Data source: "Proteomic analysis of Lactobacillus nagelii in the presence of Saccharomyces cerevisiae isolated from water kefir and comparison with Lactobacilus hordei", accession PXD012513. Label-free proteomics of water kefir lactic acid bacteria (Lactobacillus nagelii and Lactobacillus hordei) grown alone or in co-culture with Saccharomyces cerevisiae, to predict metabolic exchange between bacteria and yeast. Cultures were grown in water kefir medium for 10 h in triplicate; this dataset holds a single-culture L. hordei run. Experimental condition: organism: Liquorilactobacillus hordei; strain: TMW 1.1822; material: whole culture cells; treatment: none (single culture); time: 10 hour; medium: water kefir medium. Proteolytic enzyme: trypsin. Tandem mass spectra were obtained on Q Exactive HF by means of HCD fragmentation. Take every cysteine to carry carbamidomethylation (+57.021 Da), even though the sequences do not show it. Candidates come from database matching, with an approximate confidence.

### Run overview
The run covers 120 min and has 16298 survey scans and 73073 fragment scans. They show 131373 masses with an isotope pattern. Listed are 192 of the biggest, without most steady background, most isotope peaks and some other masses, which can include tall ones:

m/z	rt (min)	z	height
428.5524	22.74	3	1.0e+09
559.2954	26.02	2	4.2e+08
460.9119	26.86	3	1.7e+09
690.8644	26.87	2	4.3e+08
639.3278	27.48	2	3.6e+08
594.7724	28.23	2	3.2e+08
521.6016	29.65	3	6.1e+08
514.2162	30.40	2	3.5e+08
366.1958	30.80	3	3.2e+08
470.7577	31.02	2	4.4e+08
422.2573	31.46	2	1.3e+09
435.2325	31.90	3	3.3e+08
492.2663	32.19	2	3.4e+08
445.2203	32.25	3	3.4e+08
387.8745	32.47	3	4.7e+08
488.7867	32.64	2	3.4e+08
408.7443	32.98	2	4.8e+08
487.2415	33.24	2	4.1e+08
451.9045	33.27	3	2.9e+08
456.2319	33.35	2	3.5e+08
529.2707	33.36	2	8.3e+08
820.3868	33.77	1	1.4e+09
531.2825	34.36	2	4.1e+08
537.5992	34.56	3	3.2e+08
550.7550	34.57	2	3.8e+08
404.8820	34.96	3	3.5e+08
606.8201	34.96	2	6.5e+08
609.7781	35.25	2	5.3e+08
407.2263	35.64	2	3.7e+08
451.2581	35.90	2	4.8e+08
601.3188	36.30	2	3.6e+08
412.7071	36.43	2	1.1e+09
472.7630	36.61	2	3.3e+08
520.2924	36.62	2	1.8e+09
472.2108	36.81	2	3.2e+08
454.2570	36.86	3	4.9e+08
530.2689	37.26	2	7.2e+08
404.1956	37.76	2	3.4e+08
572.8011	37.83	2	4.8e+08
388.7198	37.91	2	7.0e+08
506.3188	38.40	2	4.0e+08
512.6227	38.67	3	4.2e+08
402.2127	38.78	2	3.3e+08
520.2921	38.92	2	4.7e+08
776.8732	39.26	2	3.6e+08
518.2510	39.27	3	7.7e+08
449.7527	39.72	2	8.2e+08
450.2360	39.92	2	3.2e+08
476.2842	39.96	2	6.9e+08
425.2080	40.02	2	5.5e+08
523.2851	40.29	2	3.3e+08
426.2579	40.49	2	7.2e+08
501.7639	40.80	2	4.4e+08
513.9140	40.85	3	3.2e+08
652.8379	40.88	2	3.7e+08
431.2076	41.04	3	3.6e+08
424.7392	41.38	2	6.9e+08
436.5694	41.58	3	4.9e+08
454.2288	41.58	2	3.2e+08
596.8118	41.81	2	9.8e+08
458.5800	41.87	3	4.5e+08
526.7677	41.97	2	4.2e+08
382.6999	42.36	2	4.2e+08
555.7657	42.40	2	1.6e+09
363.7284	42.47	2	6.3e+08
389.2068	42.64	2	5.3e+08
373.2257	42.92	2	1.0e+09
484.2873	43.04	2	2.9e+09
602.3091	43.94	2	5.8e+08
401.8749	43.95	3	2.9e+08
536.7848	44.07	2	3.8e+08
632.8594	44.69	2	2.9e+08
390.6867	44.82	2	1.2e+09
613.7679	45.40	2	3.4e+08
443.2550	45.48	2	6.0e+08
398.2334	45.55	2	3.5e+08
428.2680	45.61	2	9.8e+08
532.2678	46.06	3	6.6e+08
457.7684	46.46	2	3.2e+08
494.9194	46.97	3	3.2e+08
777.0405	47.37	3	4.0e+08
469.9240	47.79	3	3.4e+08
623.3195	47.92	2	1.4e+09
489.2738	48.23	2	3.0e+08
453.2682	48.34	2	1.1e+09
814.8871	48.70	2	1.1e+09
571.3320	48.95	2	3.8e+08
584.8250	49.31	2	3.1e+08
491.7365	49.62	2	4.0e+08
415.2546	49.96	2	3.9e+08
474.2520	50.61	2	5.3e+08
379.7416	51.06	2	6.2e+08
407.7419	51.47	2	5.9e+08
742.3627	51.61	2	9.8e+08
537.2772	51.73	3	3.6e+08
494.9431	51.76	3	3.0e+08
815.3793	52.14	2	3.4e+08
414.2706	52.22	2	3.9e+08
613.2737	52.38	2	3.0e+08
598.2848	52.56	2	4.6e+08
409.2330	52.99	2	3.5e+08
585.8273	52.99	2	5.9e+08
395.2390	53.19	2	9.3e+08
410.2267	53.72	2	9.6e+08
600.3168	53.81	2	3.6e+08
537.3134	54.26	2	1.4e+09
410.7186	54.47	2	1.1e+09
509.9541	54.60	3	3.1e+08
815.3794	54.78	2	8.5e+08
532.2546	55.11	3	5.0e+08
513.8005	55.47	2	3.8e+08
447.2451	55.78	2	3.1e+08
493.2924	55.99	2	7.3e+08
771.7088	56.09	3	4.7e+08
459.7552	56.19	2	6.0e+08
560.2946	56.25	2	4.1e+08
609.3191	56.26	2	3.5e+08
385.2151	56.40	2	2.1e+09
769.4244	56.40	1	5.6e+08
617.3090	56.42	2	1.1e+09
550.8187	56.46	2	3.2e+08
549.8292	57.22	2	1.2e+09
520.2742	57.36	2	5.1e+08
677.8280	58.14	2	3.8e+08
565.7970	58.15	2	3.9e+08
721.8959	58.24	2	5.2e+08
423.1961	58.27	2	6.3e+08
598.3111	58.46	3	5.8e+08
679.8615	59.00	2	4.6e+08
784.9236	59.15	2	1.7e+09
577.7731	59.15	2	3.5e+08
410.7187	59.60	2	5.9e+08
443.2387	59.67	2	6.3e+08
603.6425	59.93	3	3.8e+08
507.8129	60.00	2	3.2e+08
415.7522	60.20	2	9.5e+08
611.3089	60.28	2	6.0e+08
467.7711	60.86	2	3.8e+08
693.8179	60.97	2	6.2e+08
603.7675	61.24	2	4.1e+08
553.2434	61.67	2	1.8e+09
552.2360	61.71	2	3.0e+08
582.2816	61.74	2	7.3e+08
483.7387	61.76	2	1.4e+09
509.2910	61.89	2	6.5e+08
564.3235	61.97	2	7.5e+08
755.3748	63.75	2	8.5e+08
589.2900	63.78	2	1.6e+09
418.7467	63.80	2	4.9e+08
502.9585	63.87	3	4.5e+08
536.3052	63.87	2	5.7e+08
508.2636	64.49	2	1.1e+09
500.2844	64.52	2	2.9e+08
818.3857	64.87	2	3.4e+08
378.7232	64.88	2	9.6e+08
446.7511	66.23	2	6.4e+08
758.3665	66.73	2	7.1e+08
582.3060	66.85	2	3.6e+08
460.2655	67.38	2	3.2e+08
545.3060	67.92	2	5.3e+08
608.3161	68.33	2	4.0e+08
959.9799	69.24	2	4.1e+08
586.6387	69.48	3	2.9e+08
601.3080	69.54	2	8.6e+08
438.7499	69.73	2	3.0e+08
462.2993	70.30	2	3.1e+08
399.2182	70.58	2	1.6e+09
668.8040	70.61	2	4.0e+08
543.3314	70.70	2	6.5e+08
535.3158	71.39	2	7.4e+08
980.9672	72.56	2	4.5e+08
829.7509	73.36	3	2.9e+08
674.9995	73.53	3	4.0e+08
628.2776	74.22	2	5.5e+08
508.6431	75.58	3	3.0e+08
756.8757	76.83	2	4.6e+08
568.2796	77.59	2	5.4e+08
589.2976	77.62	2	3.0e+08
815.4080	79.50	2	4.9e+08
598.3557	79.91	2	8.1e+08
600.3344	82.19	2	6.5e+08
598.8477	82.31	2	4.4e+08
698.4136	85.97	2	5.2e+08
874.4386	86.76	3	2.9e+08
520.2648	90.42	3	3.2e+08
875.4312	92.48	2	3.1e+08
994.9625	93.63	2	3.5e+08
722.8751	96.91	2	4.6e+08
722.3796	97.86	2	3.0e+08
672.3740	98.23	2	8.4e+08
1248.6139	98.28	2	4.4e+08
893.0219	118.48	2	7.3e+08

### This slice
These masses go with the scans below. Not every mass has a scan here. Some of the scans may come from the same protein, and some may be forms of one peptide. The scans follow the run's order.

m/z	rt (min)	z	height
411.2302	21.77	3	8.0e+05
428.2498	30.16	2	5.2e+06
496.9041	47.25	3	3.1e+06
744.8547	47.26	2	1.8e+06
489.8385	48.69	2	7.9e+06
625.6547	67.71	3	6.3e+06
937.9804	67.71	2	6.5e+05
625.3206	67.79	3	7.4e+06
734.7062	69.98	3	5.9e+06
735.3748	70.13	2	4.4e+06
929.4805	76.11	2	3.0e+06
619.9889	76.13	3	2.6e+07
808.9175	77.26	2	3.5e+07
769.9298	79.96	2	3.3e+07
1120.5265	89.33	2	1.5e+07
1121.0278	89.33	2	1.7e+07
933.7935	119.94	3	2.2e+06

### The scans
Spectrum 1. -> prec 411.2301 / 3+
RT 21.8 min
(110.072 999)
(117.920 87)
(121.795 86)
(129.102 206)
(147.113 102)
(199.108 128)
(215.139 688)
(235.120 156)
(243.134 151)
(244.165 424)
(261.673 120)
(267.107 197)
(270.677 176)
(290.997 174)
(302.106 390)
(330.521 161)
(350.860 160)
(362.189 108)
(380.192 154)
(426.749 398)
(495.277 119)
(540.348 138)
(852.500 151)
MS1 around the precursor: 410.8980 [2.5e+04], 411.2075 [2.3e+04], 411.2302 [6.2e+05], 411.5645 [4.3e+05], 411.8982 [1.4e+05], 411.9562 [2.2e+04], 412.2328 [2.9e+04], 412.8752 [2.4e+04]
Marked peaks: 147.11 -> y1 +K, 244.17 -> y2 +P, 540.35 -> y5 +PKA, 270.68 -> y5(2+), 852.50 -> y8 +PTN, 426.75 -> y8(2+), 495.28 -> y9(2+) +H, 330.52 -> y9(3+), 243.13 -> b2 +LE, 380.19 -> b3 +H, 129.10 -> y1-18, 215.14 -> a2, 199.11 -> int. PT, 235.12 -> int. HP, 267.11 -> int. EH, 110.07 -> immonium H
Proposed sequence: LEHPTNPKAPK
ID confidence: high, 99%
Next best: n/a
Protein: Acetolactate synthase large subunit (BSQ49_01410, A0A3Q8CL59, Liquorilactobacillus hordei)

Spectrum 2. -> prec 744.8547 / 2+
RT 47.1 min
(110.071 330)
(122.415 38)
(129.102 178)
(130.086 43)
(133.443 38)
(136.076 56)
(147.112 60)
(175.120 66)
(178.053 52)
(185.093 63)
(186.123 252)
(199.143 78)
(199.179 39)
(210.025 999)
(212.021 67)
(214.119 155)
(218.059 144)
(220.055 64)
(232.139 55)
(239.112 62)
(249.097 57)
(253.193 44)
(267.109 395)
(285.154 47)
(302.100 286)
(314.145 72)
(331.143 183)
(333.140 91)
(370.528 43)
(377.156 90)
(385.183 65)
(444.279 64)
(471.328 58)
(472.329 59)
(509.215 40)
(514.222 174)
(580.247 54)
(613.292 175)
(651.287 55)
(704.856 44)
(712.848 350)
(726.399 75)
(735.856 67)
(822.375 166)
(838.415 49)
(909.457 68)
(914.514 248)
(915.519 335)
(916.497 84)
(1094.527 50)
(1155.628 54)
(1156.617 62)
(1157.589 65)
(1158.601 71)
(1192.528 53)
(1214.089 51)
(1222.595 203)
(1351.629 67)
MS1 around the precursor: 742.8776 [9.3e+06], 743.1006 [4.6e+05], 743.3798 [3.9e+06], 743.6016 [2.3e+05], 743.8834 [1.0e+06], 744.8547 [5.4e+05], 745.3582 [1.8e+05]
Marked peaks: 175.12 -> y1 +R, 232.14 -> y2 +G, 838.42 -> y8, 909.46 -> y9 +A, 1094.53 -> y11 +NA, 1222.60 -> y12 +Q, 1351.63 -> y13 +E, 267.11 -> b2 +HE, 509.22 -> b4 +QN, 580.25 -> b5 +A, 651.29 -> b6 +A, 916.50 -> y10-64, 1158.60 -> y12-64, 249.10 -> b2-18, 377.16 -> b3-18, 239.11 -> a2, 712.85 -> prec-64(2+), 735.86 -> prec-18(2+), 314.15 -> int. QNA, 385.18 -> int. QNAA, 110.07 -> immonium H
Proposed sequence: HEQNAAFM(+15.99)AAGIGR
ID confidence: high, 99%
Next best: n/a
Protein: Acetolactate synthase large subunit (BSQ49_01410, A0A3Q8CL59, Liquorilactobacillus hordei)

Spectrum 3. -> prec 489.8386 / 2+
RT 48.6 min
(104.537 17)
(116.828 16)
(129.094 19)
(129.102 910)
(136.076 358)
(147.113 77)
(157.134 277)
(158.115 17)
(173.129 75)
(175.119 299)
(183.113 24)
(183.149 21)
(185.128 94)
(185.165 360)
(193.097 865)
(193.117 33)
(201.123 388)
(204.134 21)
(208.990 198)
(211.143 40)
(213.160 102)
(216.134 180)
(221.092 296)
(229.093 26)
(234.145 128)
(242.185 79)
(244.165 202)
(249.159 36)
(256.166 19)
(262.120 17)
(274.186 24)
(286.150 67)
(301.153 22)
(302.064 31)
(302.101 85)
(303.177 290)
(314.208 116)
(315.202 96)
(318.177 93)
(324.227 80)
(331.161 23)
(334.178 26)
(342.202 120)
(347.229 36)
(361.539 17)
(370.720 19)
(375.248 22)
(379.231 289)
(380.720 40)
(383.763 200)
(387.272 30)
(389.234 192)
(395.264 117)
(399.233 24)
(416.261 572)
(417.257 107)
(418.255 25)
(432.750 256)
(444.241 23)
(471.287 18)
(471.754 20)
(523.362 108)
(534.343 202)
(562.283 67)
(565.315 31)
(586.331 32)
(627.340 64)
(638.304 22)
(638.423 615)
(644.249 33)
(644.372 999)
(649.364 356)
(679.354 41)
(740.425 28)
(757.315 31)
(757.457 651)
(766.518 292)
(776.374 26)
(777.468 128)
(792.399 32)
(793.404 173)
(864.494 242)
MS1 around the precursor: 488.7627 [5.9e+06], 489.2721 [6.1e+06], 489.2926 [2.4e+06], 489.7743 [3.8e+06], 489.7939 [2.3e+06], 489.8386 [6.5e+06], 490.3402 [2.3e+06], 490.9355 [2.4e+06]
Marked peaks: 147.11 -> y1 +K, 244.17 -> y2 +P, 315.20 -> y3 +A, 638.42 -> y6 +PLI, 766.52 -> y7 +K, 383.76 -> y7(2+), 213.16 -> b2 +VI, 129.10 -> y1-18, 375.25 -> y7-17(2+), 324.23 -> b3-17, 211.14 -> b4-17(2+), 185.17 -> a2
Proposed sequence: VIKPLIAPK
ID confidence: low, 55%
Next best: n/a
Protein: Acetolactate synthase large subunit (BSQ49_01410, A0A3Q8CL59, Liquorilactobacillus hordei), if the peptide is right

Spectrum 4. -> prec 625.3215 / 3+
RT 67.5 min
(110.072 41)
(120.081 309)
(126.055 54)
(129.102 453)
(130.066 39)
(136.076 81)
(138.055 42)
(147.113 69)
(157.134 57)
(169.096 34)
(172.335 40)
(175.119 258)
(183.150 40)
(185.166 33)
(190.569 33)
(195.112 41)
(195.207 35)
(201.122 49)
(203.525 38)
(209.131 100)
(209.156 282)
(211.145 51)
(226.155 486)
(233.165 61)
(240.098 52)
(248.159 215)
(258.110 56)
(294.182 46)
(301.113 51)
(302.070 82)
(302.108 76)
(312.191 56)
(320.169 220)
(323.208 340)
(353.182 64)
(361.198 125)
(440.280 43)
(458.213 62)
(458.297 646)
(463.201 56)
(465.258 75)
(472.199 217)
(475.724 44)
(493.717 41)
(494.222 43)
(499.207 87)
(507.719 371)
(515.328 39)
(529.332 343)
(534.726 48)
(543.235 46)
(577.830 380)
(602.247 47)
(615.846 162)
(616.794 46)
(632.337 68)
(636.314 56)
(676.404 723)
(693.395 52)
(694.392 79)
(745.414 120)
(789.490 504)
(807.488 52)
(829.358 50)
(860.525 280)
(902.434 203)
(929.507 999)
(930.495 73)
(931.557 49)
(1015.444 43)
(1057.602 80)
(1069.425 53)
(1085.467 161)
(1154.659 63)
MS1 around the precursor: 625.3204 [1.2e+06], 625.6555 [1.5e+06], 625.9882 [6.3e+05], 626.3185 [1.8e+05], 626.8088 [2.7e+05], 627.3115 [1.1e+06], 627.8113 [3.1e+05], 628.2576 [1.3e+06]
Marked peaks: 147.11 -> y1 +K, 248.16 -> y2 +T, 458.30 -> y4 +PI, 529.33 -> y5 +A, 676.40 -> y6 +F, 789.49 -> y7 +L, 860.53 -> y8 +A, 931.56 -> y9 +A, 829.36 -> b7, 472.20 -> b8(2+) +N, 507.72 -> b9(2+) +A, 1085.47 -> b10 +A, 543.24 -> b10(2+), 129.10 -> y1-18, 440.28 -> y4-18, 463.20 -> b8-18(2+), 499.21 -> b9-17(2+), 534.73 -> b10-17(2+), 169.10 -> int. AP, 183.15 -> int. PI-28, 211.15 -> int. PI, 294.18 -> int. PIT-18, 301.11 -> int. DNA, 312.19 -> int. PIT, 110.07 -> immonium H, 120.08 -> immonium F
Proposed sequence: LTHQSM(+15.99)DNAALFAPITK
ID confidence: high, 99%
Next best: n/a
Protein: Acetolactate synthase large subunit (BSQ49_01410, A0A3Q8CL59, Liquorilactobacillus hordei)

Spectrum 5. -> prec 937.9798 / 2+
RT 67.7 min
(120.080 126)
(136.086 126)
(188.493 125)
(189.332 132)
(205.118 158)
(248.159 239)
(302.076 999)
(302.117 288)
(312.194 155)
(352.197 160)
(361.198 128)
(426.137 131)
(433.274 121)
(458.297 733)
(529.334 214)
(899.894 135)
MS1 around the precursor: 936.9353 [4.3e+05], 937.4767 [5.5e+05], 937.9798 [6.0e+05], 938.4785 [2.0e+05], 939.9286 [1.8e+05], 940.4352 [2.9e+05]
Marked peaks: 248.16 -> y2 +TK, 458.30 -> y4 +PI, 529.33 -> y5 +A, 352.20 -> b3 +LTH, 312.19 -> int. PIT, 120.08 -> immonium F
Proposed sequence: LTHQSM(+15.99)DNAALFAPITK as its M+1 isotope
ID confidence: fairly high, 90%
Next best: n/a
Protein: Acetolactate synthase large subunit (BSQ49_01410, A0A3Q8CL59, Liquorilactobacillus hordei)

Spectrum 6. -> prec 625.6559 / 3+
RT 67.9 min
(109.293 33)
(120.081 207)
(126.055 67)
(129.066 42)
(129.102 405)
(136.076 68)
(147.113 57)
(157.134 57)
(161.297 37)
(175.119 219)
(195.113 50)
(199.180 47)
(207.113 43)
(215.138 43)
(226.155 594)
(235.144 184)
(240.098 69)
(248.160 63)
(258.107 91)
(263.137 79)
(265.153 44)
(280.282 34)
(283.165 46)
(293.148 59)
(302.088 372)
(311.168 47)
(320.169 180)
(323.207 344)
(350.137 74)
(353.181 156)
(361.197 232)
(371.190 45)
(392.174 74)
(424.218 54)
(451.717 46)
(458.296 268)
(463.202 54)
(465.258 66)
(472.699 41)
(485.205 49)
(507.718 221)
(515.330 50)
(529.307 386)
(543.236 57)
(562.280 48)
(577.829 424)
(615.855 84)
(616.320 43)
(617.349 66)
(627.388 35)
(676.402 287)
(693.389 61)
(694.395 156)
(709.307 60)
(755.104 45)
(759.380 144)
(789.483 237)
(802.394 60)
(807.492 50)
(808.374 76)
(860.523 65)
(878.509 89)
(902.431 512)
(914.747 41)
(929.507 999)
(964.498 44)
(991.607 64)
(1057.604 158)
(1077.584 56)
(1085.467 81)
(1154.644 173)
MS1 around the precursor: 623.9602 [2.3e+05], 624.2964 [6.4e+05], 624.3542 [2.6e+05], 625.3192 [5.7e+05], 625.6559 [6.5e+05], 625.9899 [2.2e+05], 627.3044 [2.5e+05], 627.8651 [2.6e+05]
Marked peaks: 147.11 -> y1 +K, 248.16 -> y2 +T, 458.30 -> y4 +PI, 676.40 -> y6 +FA, 789.48 -> y7 +L, 860.52 -> y8 +A, 215.14 -> b2 +LT, 507.72 -> b9(2+), 1085.47 -> b10 +A, 543.24 -> b10(2+), 129.10 -> y1-18, 120.08 -> immonium F
Proposed sequence: LTHQSM(+15.99)DNAALFAPITK as its M+1 isotope
ID confidence: fairly high, 90%
Next best: n/a
Protein: Acetolactate synthase large subunit (BSQ49_01410, A0A3Q8CL59, Liquorilactobacillus hordei)

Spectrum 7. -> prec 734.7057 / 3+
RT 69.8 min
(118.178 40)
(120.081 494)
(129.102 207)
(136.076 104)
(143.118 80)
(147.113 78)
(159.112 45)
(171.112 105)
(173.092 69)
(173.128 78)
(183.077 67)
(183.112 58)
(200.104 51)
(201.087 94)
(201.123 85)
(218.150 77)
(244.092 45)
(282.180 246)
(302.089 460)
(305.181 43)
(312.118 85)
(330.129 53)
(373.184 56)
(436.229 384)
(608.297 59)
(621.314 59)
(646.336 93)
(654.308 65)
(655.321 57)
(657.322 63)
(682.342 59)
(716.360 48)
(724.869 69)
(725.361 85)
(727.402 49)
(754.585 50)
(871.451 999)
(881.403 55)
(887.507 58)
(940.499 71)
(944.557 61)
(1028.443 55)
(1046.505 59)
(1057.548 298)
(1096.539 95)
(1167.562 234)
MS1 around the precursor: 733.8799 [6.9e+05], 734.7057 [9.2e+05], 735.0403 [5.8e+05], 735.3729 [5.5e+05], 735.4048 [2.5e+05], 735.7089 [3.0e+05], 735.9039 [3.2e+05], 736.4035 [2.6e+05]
Marked peaks: 147.11 -> y1 +K, 218.15 -> y2 +A, 646.34 -> y6, 871.45 -> y8 +PQ, 436.23 -> y8(2+), 1057.55 -> y10 +SV, 201.09 -> b2 +EA, 330.13 -> b3 +E, 129.10 -> y1-18, 201.12 -> y2-17, 183.08 -> b2-18, 312.12 -> b3-18, 881.40 -> b10-18, 657.32 -> b14-18(2+), 173.09 -> a2, 244.09 -> int. QD, 654.31 -> int. PQDVVD, 120.08 -> immonium F
Proposed sequence: EAEAGKQGAGFVSVPQDVVDAK
ID confidence: fairly high, 90%
Next best: n/a
Protein: Acetolactate synthase large subunit (BSQ49_01410, A0A3Q8CL59, Liquorilactobacillus hordei)

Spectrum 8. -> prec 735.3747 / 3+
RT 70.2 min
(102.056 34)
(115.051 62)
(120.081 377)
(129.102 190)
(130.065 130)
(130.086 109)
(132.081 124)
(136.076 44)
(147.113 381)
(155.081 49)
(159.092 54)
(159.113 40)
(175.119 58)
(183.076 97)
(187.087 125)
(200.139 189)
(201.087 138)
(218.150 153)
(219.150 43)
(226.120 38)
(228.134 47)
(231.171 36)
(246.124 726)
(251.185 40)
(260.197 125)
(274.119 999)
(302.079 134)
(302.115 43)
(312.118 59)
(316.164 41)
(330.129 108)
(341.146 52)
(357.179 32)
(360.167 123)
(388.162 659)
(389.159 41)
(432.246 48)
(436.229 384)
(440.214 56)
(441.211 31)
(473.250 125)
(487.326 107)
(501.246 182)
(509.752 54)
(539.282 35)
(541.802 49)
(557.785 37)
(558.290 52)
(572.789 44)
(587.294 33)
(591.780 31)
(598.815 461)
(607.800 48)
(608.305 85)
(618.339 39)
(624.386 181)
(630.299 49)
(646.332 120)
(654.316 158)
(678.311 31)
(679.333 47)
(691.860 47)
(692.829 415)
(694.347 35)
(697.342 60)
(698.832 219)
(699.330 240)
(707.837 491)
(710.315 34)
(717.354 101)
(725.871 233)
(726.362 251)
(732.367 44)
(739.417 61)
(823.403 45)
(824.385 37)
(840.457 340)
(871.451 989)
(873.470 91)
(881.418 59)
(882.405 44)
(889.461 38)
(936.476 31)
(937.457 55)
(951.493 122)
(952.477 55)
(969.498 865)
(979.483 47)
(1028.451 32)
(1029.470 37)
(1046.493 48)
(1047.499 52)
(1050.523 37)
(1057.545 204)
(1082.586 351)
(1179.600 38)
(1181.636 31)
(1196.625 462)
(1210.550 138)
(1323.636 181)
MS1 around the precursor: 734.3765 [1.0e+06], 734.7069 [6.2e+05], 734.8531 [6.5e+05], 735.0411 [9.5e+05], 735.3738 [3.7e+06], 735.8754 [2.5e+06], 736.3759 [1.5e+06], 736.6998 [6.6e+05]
Marked peaks: 147.11 -> y1 +K, 218.15 -> y2 +A, 432.25 -> y4 +VD, 871.45 -> y8, 436.23 -> y8(2+), 1057.55 -> y10 +SV, 201.09 -> b2 +EA, 330.13 -> b3 +E, 1046.49 -> b11, 129.10 -> y1-18, 130.09 -> y1-17, 200.14 -> y2-18, 183.08 -> b2-18, 312.12 -> b3-18, 824.39 -> b9-18, 881.42 -> b10-18, 441.21 -> b10-18(2+), 1029.47 -> b11-17, 102.06 -> a1, 341.15 -> int. PQD, 440.21 -> int. VPQD, 539.28 -> int. PQDVV, 120.08 -> immonium F, 1047.50 -> b11+i
Proposed sequence: EAEAGKQGAGFVSVPQDVVDAK as its M+2 isotope
ID confidence: fairly high, 90%
Next best: n/a
Protein: Acetolactate synthase large subunit (BSQ49_01410, A0A3Q8CL59, Liquorilactobacillus hordei)

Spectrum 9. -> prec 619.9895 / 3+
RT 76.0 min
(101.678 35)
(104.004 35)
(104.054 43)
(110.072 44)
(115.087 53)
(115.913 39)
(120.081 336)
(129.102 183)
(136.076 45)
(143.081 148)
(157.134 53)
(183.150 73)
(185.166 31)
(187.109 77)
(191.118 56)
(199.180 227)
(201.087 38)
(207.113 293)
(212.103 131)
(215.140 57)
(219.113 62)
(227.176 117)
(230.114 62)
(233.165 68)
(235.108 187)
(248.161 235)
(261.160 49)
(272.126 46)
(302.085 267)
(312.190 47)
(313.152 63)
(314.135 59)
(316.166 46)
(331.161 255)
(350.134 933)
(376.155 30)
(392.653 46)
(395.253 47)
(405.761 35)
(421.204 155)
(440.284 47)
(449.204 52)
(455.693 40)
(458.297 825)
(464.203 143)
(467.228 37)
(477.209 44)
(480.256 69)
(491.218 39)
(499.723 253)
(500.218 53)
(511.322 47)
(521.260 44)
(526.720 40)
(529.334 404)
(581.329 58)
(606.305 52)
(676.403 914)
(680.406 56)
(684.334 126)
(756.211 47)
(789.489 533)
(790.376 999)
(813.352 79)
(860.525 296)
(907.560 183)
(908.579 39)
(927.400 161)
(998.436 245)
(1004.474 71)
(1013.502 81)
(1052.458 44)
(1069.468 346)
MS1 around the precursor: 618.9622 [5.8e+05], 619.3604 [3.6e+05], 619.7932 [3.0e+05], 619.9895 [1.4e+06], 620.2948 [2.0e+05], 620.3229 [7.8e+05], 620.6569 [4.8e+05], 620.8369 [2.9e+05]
Against scan 4, this peptide measures about 16.00 Da lighter. The peaks in common include that scan's y2, y4, y5, y6, y7 and y8. Shifted by that mass, divided by the ion's charge: that scan's b7 to 813.35, b8(2+) to 464.20, b9(2+) to 499.72, b10 to 1069.47.
Marked peaks: 248.16 -> y2 +TK, 458.30 -> y4 +PI, 529.33 -> y5 +A, 676.40 -> y6 +F, 789.49 -> y7 +L, 395.25 -> y7(2+), 860.53 -> y8 +A, 215.14 -> b2 +LT, 480.26 -> b4 +HQ, 813.35 -> b7 +SMD, 927.40 -> b8 +N, 464.20 -> b8(2+), 998.44 -> b9 +A, 499.72 -> b9(2+), 1069.47 -> b10 +A, 129.10 -> y1-18, 440.28 -> y4-18, 511.32 -> y5-18, 455.69 -> b8-17(2+), 1052.46 -> b10-17, 526.72 -> b10-17(2+), 115.09 -> int. AA-28, 143.08 -> int. AA, 191.12 -> int. FA-28, 219.11 -> int. FA, 233.17 -> int. LF-28, 261.16 -> int. LF, 312.19 -> int. PIT, 316.17 -> int. FAP, 104.05 -> immonium M, 110.07 -> immonium H, 120.08 -> immonium F
Proposed sequence: LTHQSMDNAALFAPITK
ID confidence: high, 99%
Next best: n/a
Protein: Acetolactate synthase large subunit (BSQ49_01410, A0A3Q8CL59, Liquorilactobacillus hordei)

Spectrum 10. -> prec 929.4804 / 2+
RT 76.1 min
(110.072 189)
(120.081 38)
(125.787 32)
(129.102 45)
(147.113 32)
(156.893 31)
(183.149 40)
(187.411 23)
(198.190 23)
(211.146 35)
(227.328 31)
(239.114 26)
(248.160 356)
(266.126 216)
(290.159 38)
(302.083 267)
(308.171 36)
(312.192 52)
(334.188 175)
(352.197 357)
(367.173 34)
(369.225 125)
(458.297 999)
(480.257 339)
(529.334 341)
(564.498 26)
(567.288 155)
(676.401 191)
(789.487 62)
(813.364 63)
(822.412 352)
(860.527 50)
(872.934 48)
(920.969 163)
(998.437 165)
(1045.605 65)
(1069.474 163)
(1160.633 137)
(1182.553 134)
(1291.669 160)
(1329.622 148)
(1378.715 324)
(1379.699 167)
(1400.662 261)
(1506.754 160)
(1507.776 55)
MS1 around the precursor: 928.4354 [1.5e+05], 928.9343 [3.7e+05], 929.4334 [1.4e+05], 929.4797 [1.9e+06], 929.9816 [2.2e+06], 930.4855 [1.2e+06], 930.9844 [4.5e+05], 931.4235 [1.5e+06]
Same neutral mass as scan 9, in a different charge state and at about the same time. The peaks in common include scan 9's b9, b10, y2, y4, y5, y6, y7 and y8.
Marked peaks: 147.11 -> y1 +K, 248.16 -> y2 +T, 458.30 -> y4 +PI, 529.33 -> y5 +A, 676.40 -> y6 +F, 789.49 -> y7 +L, 860.53 -> y8 +A, 1045.61 -> y10 +NA, 1160.63 -> y11 +D, 1291.67 -> y12 +M, 1378.72 -> y13 +S, 1506.75 -> y14 +Q, 822.41 -> y15(2+) +H, 872.93 -> y16(2+) +T, 352.20 -> b3 +LTH, 480.26 -> b4 +Q, 567.29 -> b5 +S, 813.36 -> b7 +MD, 998.44 -> b9 +NA, 1069.47 -> b10 +A, 1182.55 -> b11 +L, 1329.62 -> b12 +F, 1400.66 -> b13 +A, 129.10 -> y1-18, 334.19 -> b3-18, 920.97 -> prec-17(2+), 183.15 -> int. PI-28, 211.15 -> int. PI, 239.11 -> int. TH, 266.13 -> int. HQ, 312.19 -> int. PIT, 367.17 -> int. THQ, 110.07 -> immonium H, 120.08 -> immonium F
Proposed sequence: LTHQSMDNAALFAPITK
ID confidence: high, 99%
Next best: n/a
Protein: Acetolactate synthase large subunit (BSQ49_01410, A0A3Q8CL59, Liquorilactobacillus hordei)

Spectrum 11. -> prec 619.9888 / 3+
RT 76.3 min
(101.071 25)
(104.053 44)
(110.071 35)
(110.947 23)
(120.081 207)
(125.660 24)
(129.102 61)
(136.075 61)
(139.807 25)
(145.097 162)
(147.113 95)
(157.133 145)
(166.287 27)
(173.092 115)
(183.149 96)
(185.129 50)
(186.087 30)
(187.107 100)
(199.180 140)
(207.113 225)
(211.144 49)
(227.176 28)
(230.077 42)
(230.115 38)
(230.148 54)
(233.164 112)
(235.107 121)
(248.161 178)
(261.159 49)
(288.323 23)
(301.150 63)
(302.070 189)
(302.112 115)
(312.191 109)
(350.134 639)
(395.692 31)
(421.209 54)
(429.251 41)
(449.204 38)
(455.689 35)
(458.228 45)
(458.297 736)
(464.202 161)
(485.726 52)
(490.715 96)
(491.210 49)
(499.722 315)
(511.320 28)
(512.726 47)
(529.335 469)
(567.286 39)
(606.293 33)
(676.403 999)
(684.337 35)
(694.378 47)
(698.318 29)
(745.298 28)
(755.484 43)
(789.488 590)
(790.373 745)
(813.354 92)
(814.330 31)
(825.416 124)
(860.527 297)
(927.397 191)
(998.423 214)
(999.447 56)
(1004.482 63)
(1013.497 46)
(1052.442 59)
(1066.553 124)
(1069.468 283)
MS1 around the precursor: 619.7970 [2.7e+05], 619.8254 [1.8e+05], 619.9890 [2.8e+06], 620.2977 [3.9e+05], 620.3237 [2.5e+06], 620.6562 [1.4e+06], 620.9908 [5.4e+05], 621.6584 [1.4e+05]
Same neutral mass as scan 10, in a different charge state and at about the same time. Recurring here: scan 10's b10, y1, y2, y4, y5, y6, y7 and y8.
Marked peaks: 147.11 -> y1 +K, 248.16 -> y2 +T, 458.30 -> y4 +PI, 529.34 -> y5 +A, 676.40 -> y6 +F, 789.49 -> y7 +L, 860.53 -> y8 +A, 567.29 -> b5, 698.32 -> b6 +M, 813.35 -> b7 +D, 927.40 -> b8 +N, 464.20 -> b8(2+), 998.42 -> b9 +A, 499.72 -> b9(2+), 1069.47 -> b10 +A, 129.10 -> y1-18, 230.15 -> y2-18, 511.32 -> y5-18, 455.69 -> b8-17(2+), 490.72 -> b9-18(2+), 491.21 -> b9-17(2+), 1052.44 -> b10-17, 157.13 -> int. AL-28, 183.15 -> int. PI-28, 185.13 -> int. AL, 186.09 -> int. NA, 211.14 -> int. PI, 230.08 -> int. DN, 233.16 -> int. LF-28, 261.16 -> int. LF, 312.19 -> int. PIT, 429.25 -> int. LFAP, 101.07 -> immonium Q, 104.05 -> immonium M, 110.07 -> immonium H, 120.08 -> immonium F
Proposed sequence: LTHQSMDNAALFAPITK
ID confidence: high, 99%
Next best: n/a
Protein: Acetolactate synthase large subunit (BSQ49_01410, A0A3Q8CL59, Liquorilactobacillus hordei)
Another precursor seems to contribute: TAGAIMATEFVK, 2+, precursor 619.83. Ions: 173.09 -> b2, 230.12 -> b3, 301.15 -> b4, 694.38 -> y6, 825.42 -> y7, 1066.55 -> y10

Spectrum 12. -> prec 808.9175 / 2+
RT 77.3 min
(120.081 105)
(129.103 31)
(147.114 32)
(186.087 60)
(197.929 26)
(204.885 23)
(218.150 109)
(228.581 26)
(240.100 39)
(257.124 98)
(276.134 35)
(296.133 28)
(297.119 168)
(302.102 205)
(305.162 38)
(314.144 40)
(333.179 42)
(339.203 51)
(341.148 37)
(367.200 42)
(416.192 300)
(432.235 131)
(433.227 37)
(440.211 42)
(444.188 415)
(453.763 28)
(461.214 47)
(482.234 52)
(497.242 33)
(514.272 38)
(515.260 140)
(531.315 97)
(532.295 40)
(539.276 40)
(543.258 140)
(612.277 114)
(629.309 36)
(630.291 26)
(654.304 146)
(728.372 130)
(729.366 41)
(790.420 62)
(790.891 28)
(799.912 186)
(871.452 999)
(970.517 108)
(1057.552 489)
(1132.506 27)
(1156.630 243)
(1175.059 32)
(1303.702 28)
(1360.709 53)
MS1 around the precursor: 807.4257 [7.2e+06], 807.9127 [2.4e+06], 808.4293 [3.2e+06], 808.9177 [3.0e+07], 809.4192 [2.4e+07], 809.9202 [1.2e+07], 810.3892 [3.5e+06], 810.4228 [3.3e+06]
Relative to scan 7, this peptide measures about 585.27 Da lighter. Recurring here: that scan's y1, y2, y8 and y10.
Marked peaks: 147.11 -> y1 +K, 218.15 -> y2 +A, 333.18 -> y3 +D, 531.32 -> y5 +VV, 871.45 -> y8 +PQD, 970.52 -> y9 +V, 1057.55 -> y10 +S, 1156.63 -> y11 +V, 1303.70 -> y12 +F, 1360.71 -> y13 +G, 186.09 -> b2 +QG, 257.12 -> b3 +A, 314.14 -> b4 +G, 461.21 -> b5 +F, 129.10 -> y1-18, 240.10 -> b3-17, 296.13 -> b4-18, 297.12 -> b4-17, 444.19 -> b5-17, 543.26 -> b6-17, 629.31 -> b7-18, 630.29 -> b7-17, 728.37 -> b8-18, 729.37 -> b8-17, 799.91 -> prec-18(2+), 276.13 -> int. AGF, 341.15 -> int. PQD, 440.21 -> int. VPQD, 120.08 -> immonium F
Proposed sequence: QGAGFVSVPQDVVDAK
ID confidence: high, 99%
Next best: n/a
Protein: Acetolactate synthase large subunit (BSQ49_01410, A0A3Q8CL59, Liquorilactobacillus hordei)

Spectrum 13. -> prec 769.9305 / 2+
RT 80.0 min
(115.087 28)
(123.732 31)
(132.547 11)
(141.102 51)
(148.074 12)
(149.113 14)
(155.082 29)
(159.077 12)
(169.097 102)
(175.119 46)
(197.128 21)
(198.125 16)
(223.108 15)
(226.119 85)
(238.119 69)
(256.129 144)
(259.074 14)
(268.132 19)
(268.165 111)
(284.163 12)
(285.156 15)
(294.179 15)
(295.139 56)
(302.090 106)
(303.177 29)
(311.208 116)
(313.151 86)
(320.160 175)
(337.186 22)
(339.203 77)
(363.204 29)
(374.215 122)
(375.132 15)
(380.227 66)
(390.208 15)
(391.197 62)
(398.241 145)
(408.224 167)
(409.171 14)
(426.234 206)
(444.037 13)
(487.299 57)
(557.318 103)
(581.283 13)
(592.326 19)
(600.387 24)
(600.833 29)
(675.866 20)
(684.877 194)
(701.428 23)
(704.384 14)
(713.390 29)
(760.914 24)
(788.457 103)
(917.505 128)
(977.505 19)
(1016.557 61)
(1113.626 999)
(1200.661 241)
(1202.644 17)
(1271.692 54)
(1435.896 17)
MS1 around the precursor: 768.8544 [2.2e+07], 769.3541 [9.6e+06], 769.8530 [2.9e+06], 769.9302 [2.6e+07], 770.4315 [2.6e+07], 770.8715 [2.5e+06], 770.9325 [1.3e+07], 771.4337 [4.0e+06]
Marked peaks: 175.12 -> y1 +R, 303.18 -> y2 +Q, 374.22 -> y3 +A, 487.30 -> y4 +L, 600.39 -> y5 +L, 701.43 -> y6 +T, 788.46 -> y7 +S, 917.51 -> y8 +E, 1113.63 -> y10 +PV, 557.32 -> y10(2+), 1200.66 -> y11 +S, 600.83 -> y11(2+), 1271.69 -> y12 +A, 684.88 -> y13(2+) +P, 713.39 -> y14(2+) +G, 268.17 -> b3 +LGP, 339.20 -> b4 +A, 426.23 -> b5 +S, 675.87 -> y13-18(2+), 704.38 -> y14-18(2+), 408.22 -> b5-18, 311.21 -> a4, 398.24 -> a5, 141.10 -> int. PA-28, 155.08 -> int. GP, 159.08 -> int. AS, 169.10 -> int. PA, 197.13 -> int. PV, 226.12 -> int. GPA, 238.12 -> int. PAS-18, 256.13 -> int. PAS, 284.16 -> int. SPV, 313.15 -> int. GPAS
Proposed sequence: LGPASPVESTLLAQR
ID confidence: high, 99%
Next best: n/a
Protein: Acetolactate synthase large subunit (BSQ49_01410, A0A3Q8CL59, Liquorilactobacillus hordei)

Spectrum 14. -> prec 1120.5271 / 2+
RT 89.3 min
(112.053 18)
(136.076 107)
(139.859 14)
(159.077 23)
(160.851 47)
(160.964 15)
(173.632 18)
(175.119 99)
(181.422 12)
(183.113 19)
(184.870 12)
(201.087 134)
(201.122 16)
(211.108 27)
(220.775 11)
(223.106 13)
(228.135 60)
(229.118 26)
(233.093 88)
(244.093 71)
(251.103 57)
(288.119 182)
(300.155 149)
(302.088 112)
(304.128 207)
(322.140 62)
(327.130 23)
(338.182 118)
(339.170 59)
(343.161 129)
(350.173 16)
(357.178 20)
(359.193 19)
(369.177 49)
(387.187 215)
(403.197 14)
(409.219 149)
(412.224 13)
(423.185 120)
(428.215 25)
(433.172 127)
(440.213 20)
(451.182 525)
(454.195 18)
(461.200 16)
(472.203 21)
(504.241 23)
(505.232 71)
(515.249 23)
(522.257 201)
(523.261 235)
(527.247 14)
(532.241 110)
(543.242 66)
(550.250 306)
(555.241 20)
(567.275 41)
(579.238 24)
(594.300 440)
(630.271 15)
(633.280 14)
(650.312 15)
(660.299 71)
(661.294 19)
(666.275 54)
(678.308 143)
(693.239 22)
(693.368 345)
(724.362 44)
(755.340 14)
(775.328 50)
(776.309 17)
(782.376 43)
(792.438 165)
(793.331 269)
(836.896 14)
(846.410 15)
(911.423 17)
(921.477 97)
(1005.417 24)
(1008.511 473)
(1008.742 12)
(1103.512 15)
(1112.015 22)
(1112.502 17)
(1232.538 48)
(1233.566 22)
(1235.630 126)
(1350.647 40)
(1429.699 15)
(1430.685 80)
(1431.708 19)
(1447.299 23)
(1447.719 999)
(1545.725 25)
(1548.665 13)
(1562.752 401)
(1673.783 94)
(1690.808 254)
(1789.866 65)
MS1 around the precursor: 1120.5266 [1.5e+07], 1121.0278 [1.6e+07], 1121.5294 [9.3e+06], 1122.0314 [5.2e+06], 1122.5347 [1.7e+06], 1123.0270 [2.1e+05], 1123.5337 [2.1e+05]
Marked peaks: 175.12 -> y1 +R, 338.18 -> y2 +Y, 409.22 -> y3 +A, 523.26 -> y4 +N, 594.30 -> y5 +A, 693.37 -> y6 +V, 792.44 -> y7 +V, 921.48 -> y8 +E, 1008.51 -> y9 +S, 1235.63 -> y11 +NI, 1447.72 -> y13 +PD, 724.36 -> y13(2+), 1562.75 -> y14 +D, 1690.81 -> y15 +Q, 1789.87 -> y16 +V, 251.10 -> b2 +YS, 322.14 -> b3 +A, 451.18 -> b4 +E, 550.25 -> b5 +V, 678.31 -> b6 +Q, 793.33 -> b7 +D, 1005.42 -> b9 +PD, 1232.54 -> b11 +NI, 1429.70 -> y13-18, 1430.69 -> y13-17, 1545.73 -> y14-17, 1673.78 -> y15-17, 836.90 -> y15-18(2+), 233.09 -> b2-18, 304.13 -> b3-18, 433.17 -> b4-18, 532.24 -> b5-18, 660.30 -> b6-18, 775.33 -> b7-18, 776.31 -> b7-17, 223.11 -> a2, 423.19 -> a4, 522.26 -> a5, 650.31 -> a6, 1112.02 -> prec-17(2+), 159.08 -> int. SA, 183.11 -> int. IS-18, 201.09 -> int. AE, 201.12 -> int. IS, 211.11 -> int. EV-18, 228.14 -> int. VQ, 229.12 -> int. EV, 244.09 -> int. QD, 288.12 -> int. SAE, 300.16 -> int. AEV, 327.13 -> int. PDN, 343.16 -> int. VQD, 357.18 -> int. EVQ, 387.19 -> int. SAEV, 428.22 -> int. AEVQ, 440.21 -> int. VQDP, 472.20 -> int. EVQD, 527.25 -> int. PDNIS, 136.08 -> immonium Y
Proposed sequence: YSAEVQDPDNISEVVANAYR
ID confidence: high, 99%
Next best: n/a
Protein: Acetolactate synthase large subunit (BSQ49_01410, A0A3Q8CL59, Liquorilactobacillus hordei)

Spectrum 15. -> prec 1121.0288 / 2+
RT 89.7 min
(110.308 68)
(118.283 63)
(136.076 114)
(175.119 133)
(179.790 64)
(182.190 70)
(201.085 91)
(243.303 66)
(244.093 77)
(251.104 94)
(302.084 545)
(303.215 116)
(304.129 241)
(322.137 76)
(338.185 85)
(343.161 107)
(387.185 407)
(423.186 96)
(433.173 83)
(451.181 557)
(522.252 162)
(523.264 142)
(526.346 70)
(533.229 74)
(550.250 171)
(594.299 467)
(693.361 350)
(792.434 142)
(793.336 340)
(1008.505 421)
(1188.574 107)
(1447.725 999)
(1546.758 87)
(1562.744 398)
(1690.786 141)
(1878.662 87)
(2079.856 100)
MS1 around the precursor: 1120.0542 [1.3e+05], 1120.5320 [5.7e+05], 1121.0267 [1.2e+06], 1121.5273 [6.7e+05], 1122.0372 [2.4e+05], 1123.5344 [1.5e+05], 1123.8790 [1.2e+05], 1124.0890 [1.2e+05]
Marked peaks: 175.12 -> y1 +R, 338.19 -> y2 +Y, 523.26 -> y4 +NA, 594.30 -> y5 +A, 693.36 -> y6 +V, 792.43 -> y7 +V, 1008.51 -> y9 +SE, 1447.73 -> y13, 1562.74 -> y14 +D, 1690.79 -> y15 +Q, 251.10 -> b2 +YS, 322.14 -> b3 +A, 451.18 -> b4 +E, 550.25 -> b5 +V, 793.34 -> b7 +QD, 304.13 -> b3-18, 433.17 -> b4-18, 423.19 -> a4, 522.25 -> a5, 201.09 -> int. AE, 244.09 -> int. QD, 343.16 -> int. VQD, 387.19 -> int. SAEV, 136.08 -> immonium Y
Proposed sequence: YSAEVQDPDNISEVVANAYR as its M+1 isotope
ID confidence: high, 99%
Next best: n/a
Protein: Acetolactate synthase large subunit (BSQ49_01410, A0A3Q8CL59, Liquorilactobacillus hordei)

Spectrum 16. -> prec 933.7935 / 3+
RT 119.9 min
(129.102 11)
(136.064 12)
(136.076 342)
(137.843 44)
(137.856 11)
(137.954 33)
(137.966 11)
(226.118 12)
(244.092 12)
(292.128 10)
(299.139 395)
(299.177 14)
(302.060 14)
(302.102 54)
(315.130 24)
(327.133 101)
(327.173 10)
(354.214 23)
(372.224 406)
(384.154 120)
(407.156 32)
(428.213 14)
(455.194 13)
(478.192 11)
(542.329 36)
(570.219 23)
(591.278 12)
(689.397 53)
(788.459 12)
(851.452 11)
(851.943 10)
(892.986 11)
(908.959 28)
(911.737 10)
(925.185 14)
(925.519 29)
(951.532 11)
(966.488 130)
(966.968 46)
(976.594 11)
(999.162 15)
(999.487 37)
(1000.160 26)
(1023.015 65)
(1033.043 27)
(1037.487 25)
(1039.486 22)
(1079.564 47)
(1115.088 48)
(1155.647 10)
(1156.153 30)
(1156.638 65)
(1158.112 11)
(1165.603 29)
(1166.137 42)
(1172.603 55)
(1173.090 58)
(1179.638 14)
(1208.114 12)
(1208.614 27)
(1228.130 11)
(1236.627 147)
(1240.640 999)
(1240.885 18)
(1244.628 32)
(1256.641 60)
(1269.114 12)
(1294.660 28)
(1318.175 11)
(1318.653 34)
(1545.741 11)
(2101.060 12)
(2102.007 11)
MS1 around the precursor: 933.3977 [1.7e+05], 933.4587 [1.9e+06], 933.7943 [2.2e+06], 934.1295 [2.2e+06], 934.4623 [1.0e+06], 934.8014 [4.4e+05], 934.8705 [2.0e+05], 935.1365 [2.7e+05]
Marked peaks: 372.22 -> y4, 542.33 -> y6 +GI, 689.40 -> y7 +F, 788.46 -> y8 +V, 951.53 -> y9 +Y, 1179.64 -> y11 +VE, 1294.66 -> y12 +D, 1545.74 -> y14 +NH, 908.96 -> y17(2+) +SLA, 966.49 -> y18(2+) +D, 1023.02 -> y19(2+) +I, 1079.56 -> y20(2+) +L, 1115.09 -> y21(2+) +A, 1172.60 -> y22(2+) +D, 1208.11 -> y23(2+) +A, 1236.63 -> y24(2+) +G, 1318.18 -> y25(2+) +Y, 327.13 -> b2 +YY, 384.15 -> b3 +G, 455.19 -> b4 +A, 570.22 -> b5 +D, 129.10 -> y1-18, 354.21 -> y4-18, 1228.13 -> y24-17(2+), 299.14 -> a2, 226.12 -> int. PGA, 244.09 -> int. GAD, 292.13 -> int. YGA, 315.13 -> int. GADA, 407.16 -> int. YGAD, 136.08 -> immonium Y, 1208.61 -> y23(2+)+i
Proposed sequence: YYGADALIDSLANHDVEYVFGIPGAK as its M+1 isotope
ID confidence: high, 99%
Next best: n/a
Protein: Acetolactate synthase large subunit (BSQ49_01410, A0A3Q8CL59, Liquorilactobacillus hordei)

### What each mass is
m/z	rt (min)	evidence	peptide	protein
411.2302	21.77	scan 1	LEHPTNPKAPK	Acetolactate synthase large subunit (A0A3Q8CL59)
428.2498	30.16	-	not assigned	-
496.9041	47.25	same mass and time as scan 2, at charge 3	HEQNAAFM(+15.99)AAGIGR	Acetolactate synthase large subunit (A0A3Q8CL59)
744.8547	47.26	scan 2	HEQNAAFM(+15.99)AAGIGR	Acetolactate synthase large subunit (A0A3Q8CL59)
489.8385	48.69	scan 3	VIKPLIAPK (uncertain)	Acetolactate synthase large subunit (A0A3Q8CL59), if the peptide is right
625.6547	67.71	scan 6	LTHQSM(+15.99)DNAALFAPITK as its M+1 isotope	Acetolactate synthase large subunit (A0A3Q8CL59)
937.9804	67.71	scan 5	LTHQSM(+15.99)DNAALFAPITK as its M+1 isotope	Acetolactate synthase large subunit (A0A3Q8CL59)
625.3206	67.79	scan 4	LTHQSM(+15.99)DNAALFAPITK	Acetolactate synthase large subunit (A0A3Q8CL59)
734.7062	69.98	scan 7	EAEAGKQGAGFVSVPQDVVDAK	Acetolactate synthase large subunit (A0A3Q8CL59)
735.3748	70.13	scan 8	EAEAGKQGAGFVSVPQDVVDAK as its M+2 isotope	Acetolactate synthase large subunit (A0A3Q8CL59)
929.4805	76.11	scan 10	LTHQSMDNAALFAPITK	Acetolactate synthase large subunit (A0A3Q8CL59)
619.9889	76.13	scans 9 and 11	LTHQSMDNAALFAPITK	Acetolactate synthase large subunit (A0A3Q8CL59)
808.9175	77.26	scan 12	QGAGFVSVPQDVVDAK	Acetolactate synthase large subunit (A0A3Q8CL59)
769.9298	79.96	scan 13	LGPASPVESTLLAQR	Acetolactate synthase large subunit (A0A3Q8CL59)
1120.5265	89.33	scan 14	YSAEVQDPDNISEVVANAYR	Acetolactate synthase large subunit (A0A3Q8CL59)
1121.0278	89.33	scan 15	YSAEVQDPDNISEVVANAYR as its M+1 isotope	Acetolactate synthase large subunit (A0A3Q8CL59)
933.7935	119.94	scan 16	YYGADALIDSLANHDVEYVFGIPGAK as its M+1 isotope	Acetolactate synthase large subunit (A0A3Q8CL59)

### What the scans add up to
- Scans 1, 2, 4, 5, 6, 7, 8, 9, 10, 11, 12, 13, 14, 15 and 16: 8 peptides of Acetolactate synthase large subunit (BSQ49_01410, A0A3Q8CL59, Liquorilactobacillus hordei). These scans cover residues 7-32, 40-50, 56-69, 117-175 and 189-203 of its 560 residues. Scan 3 may belong here too.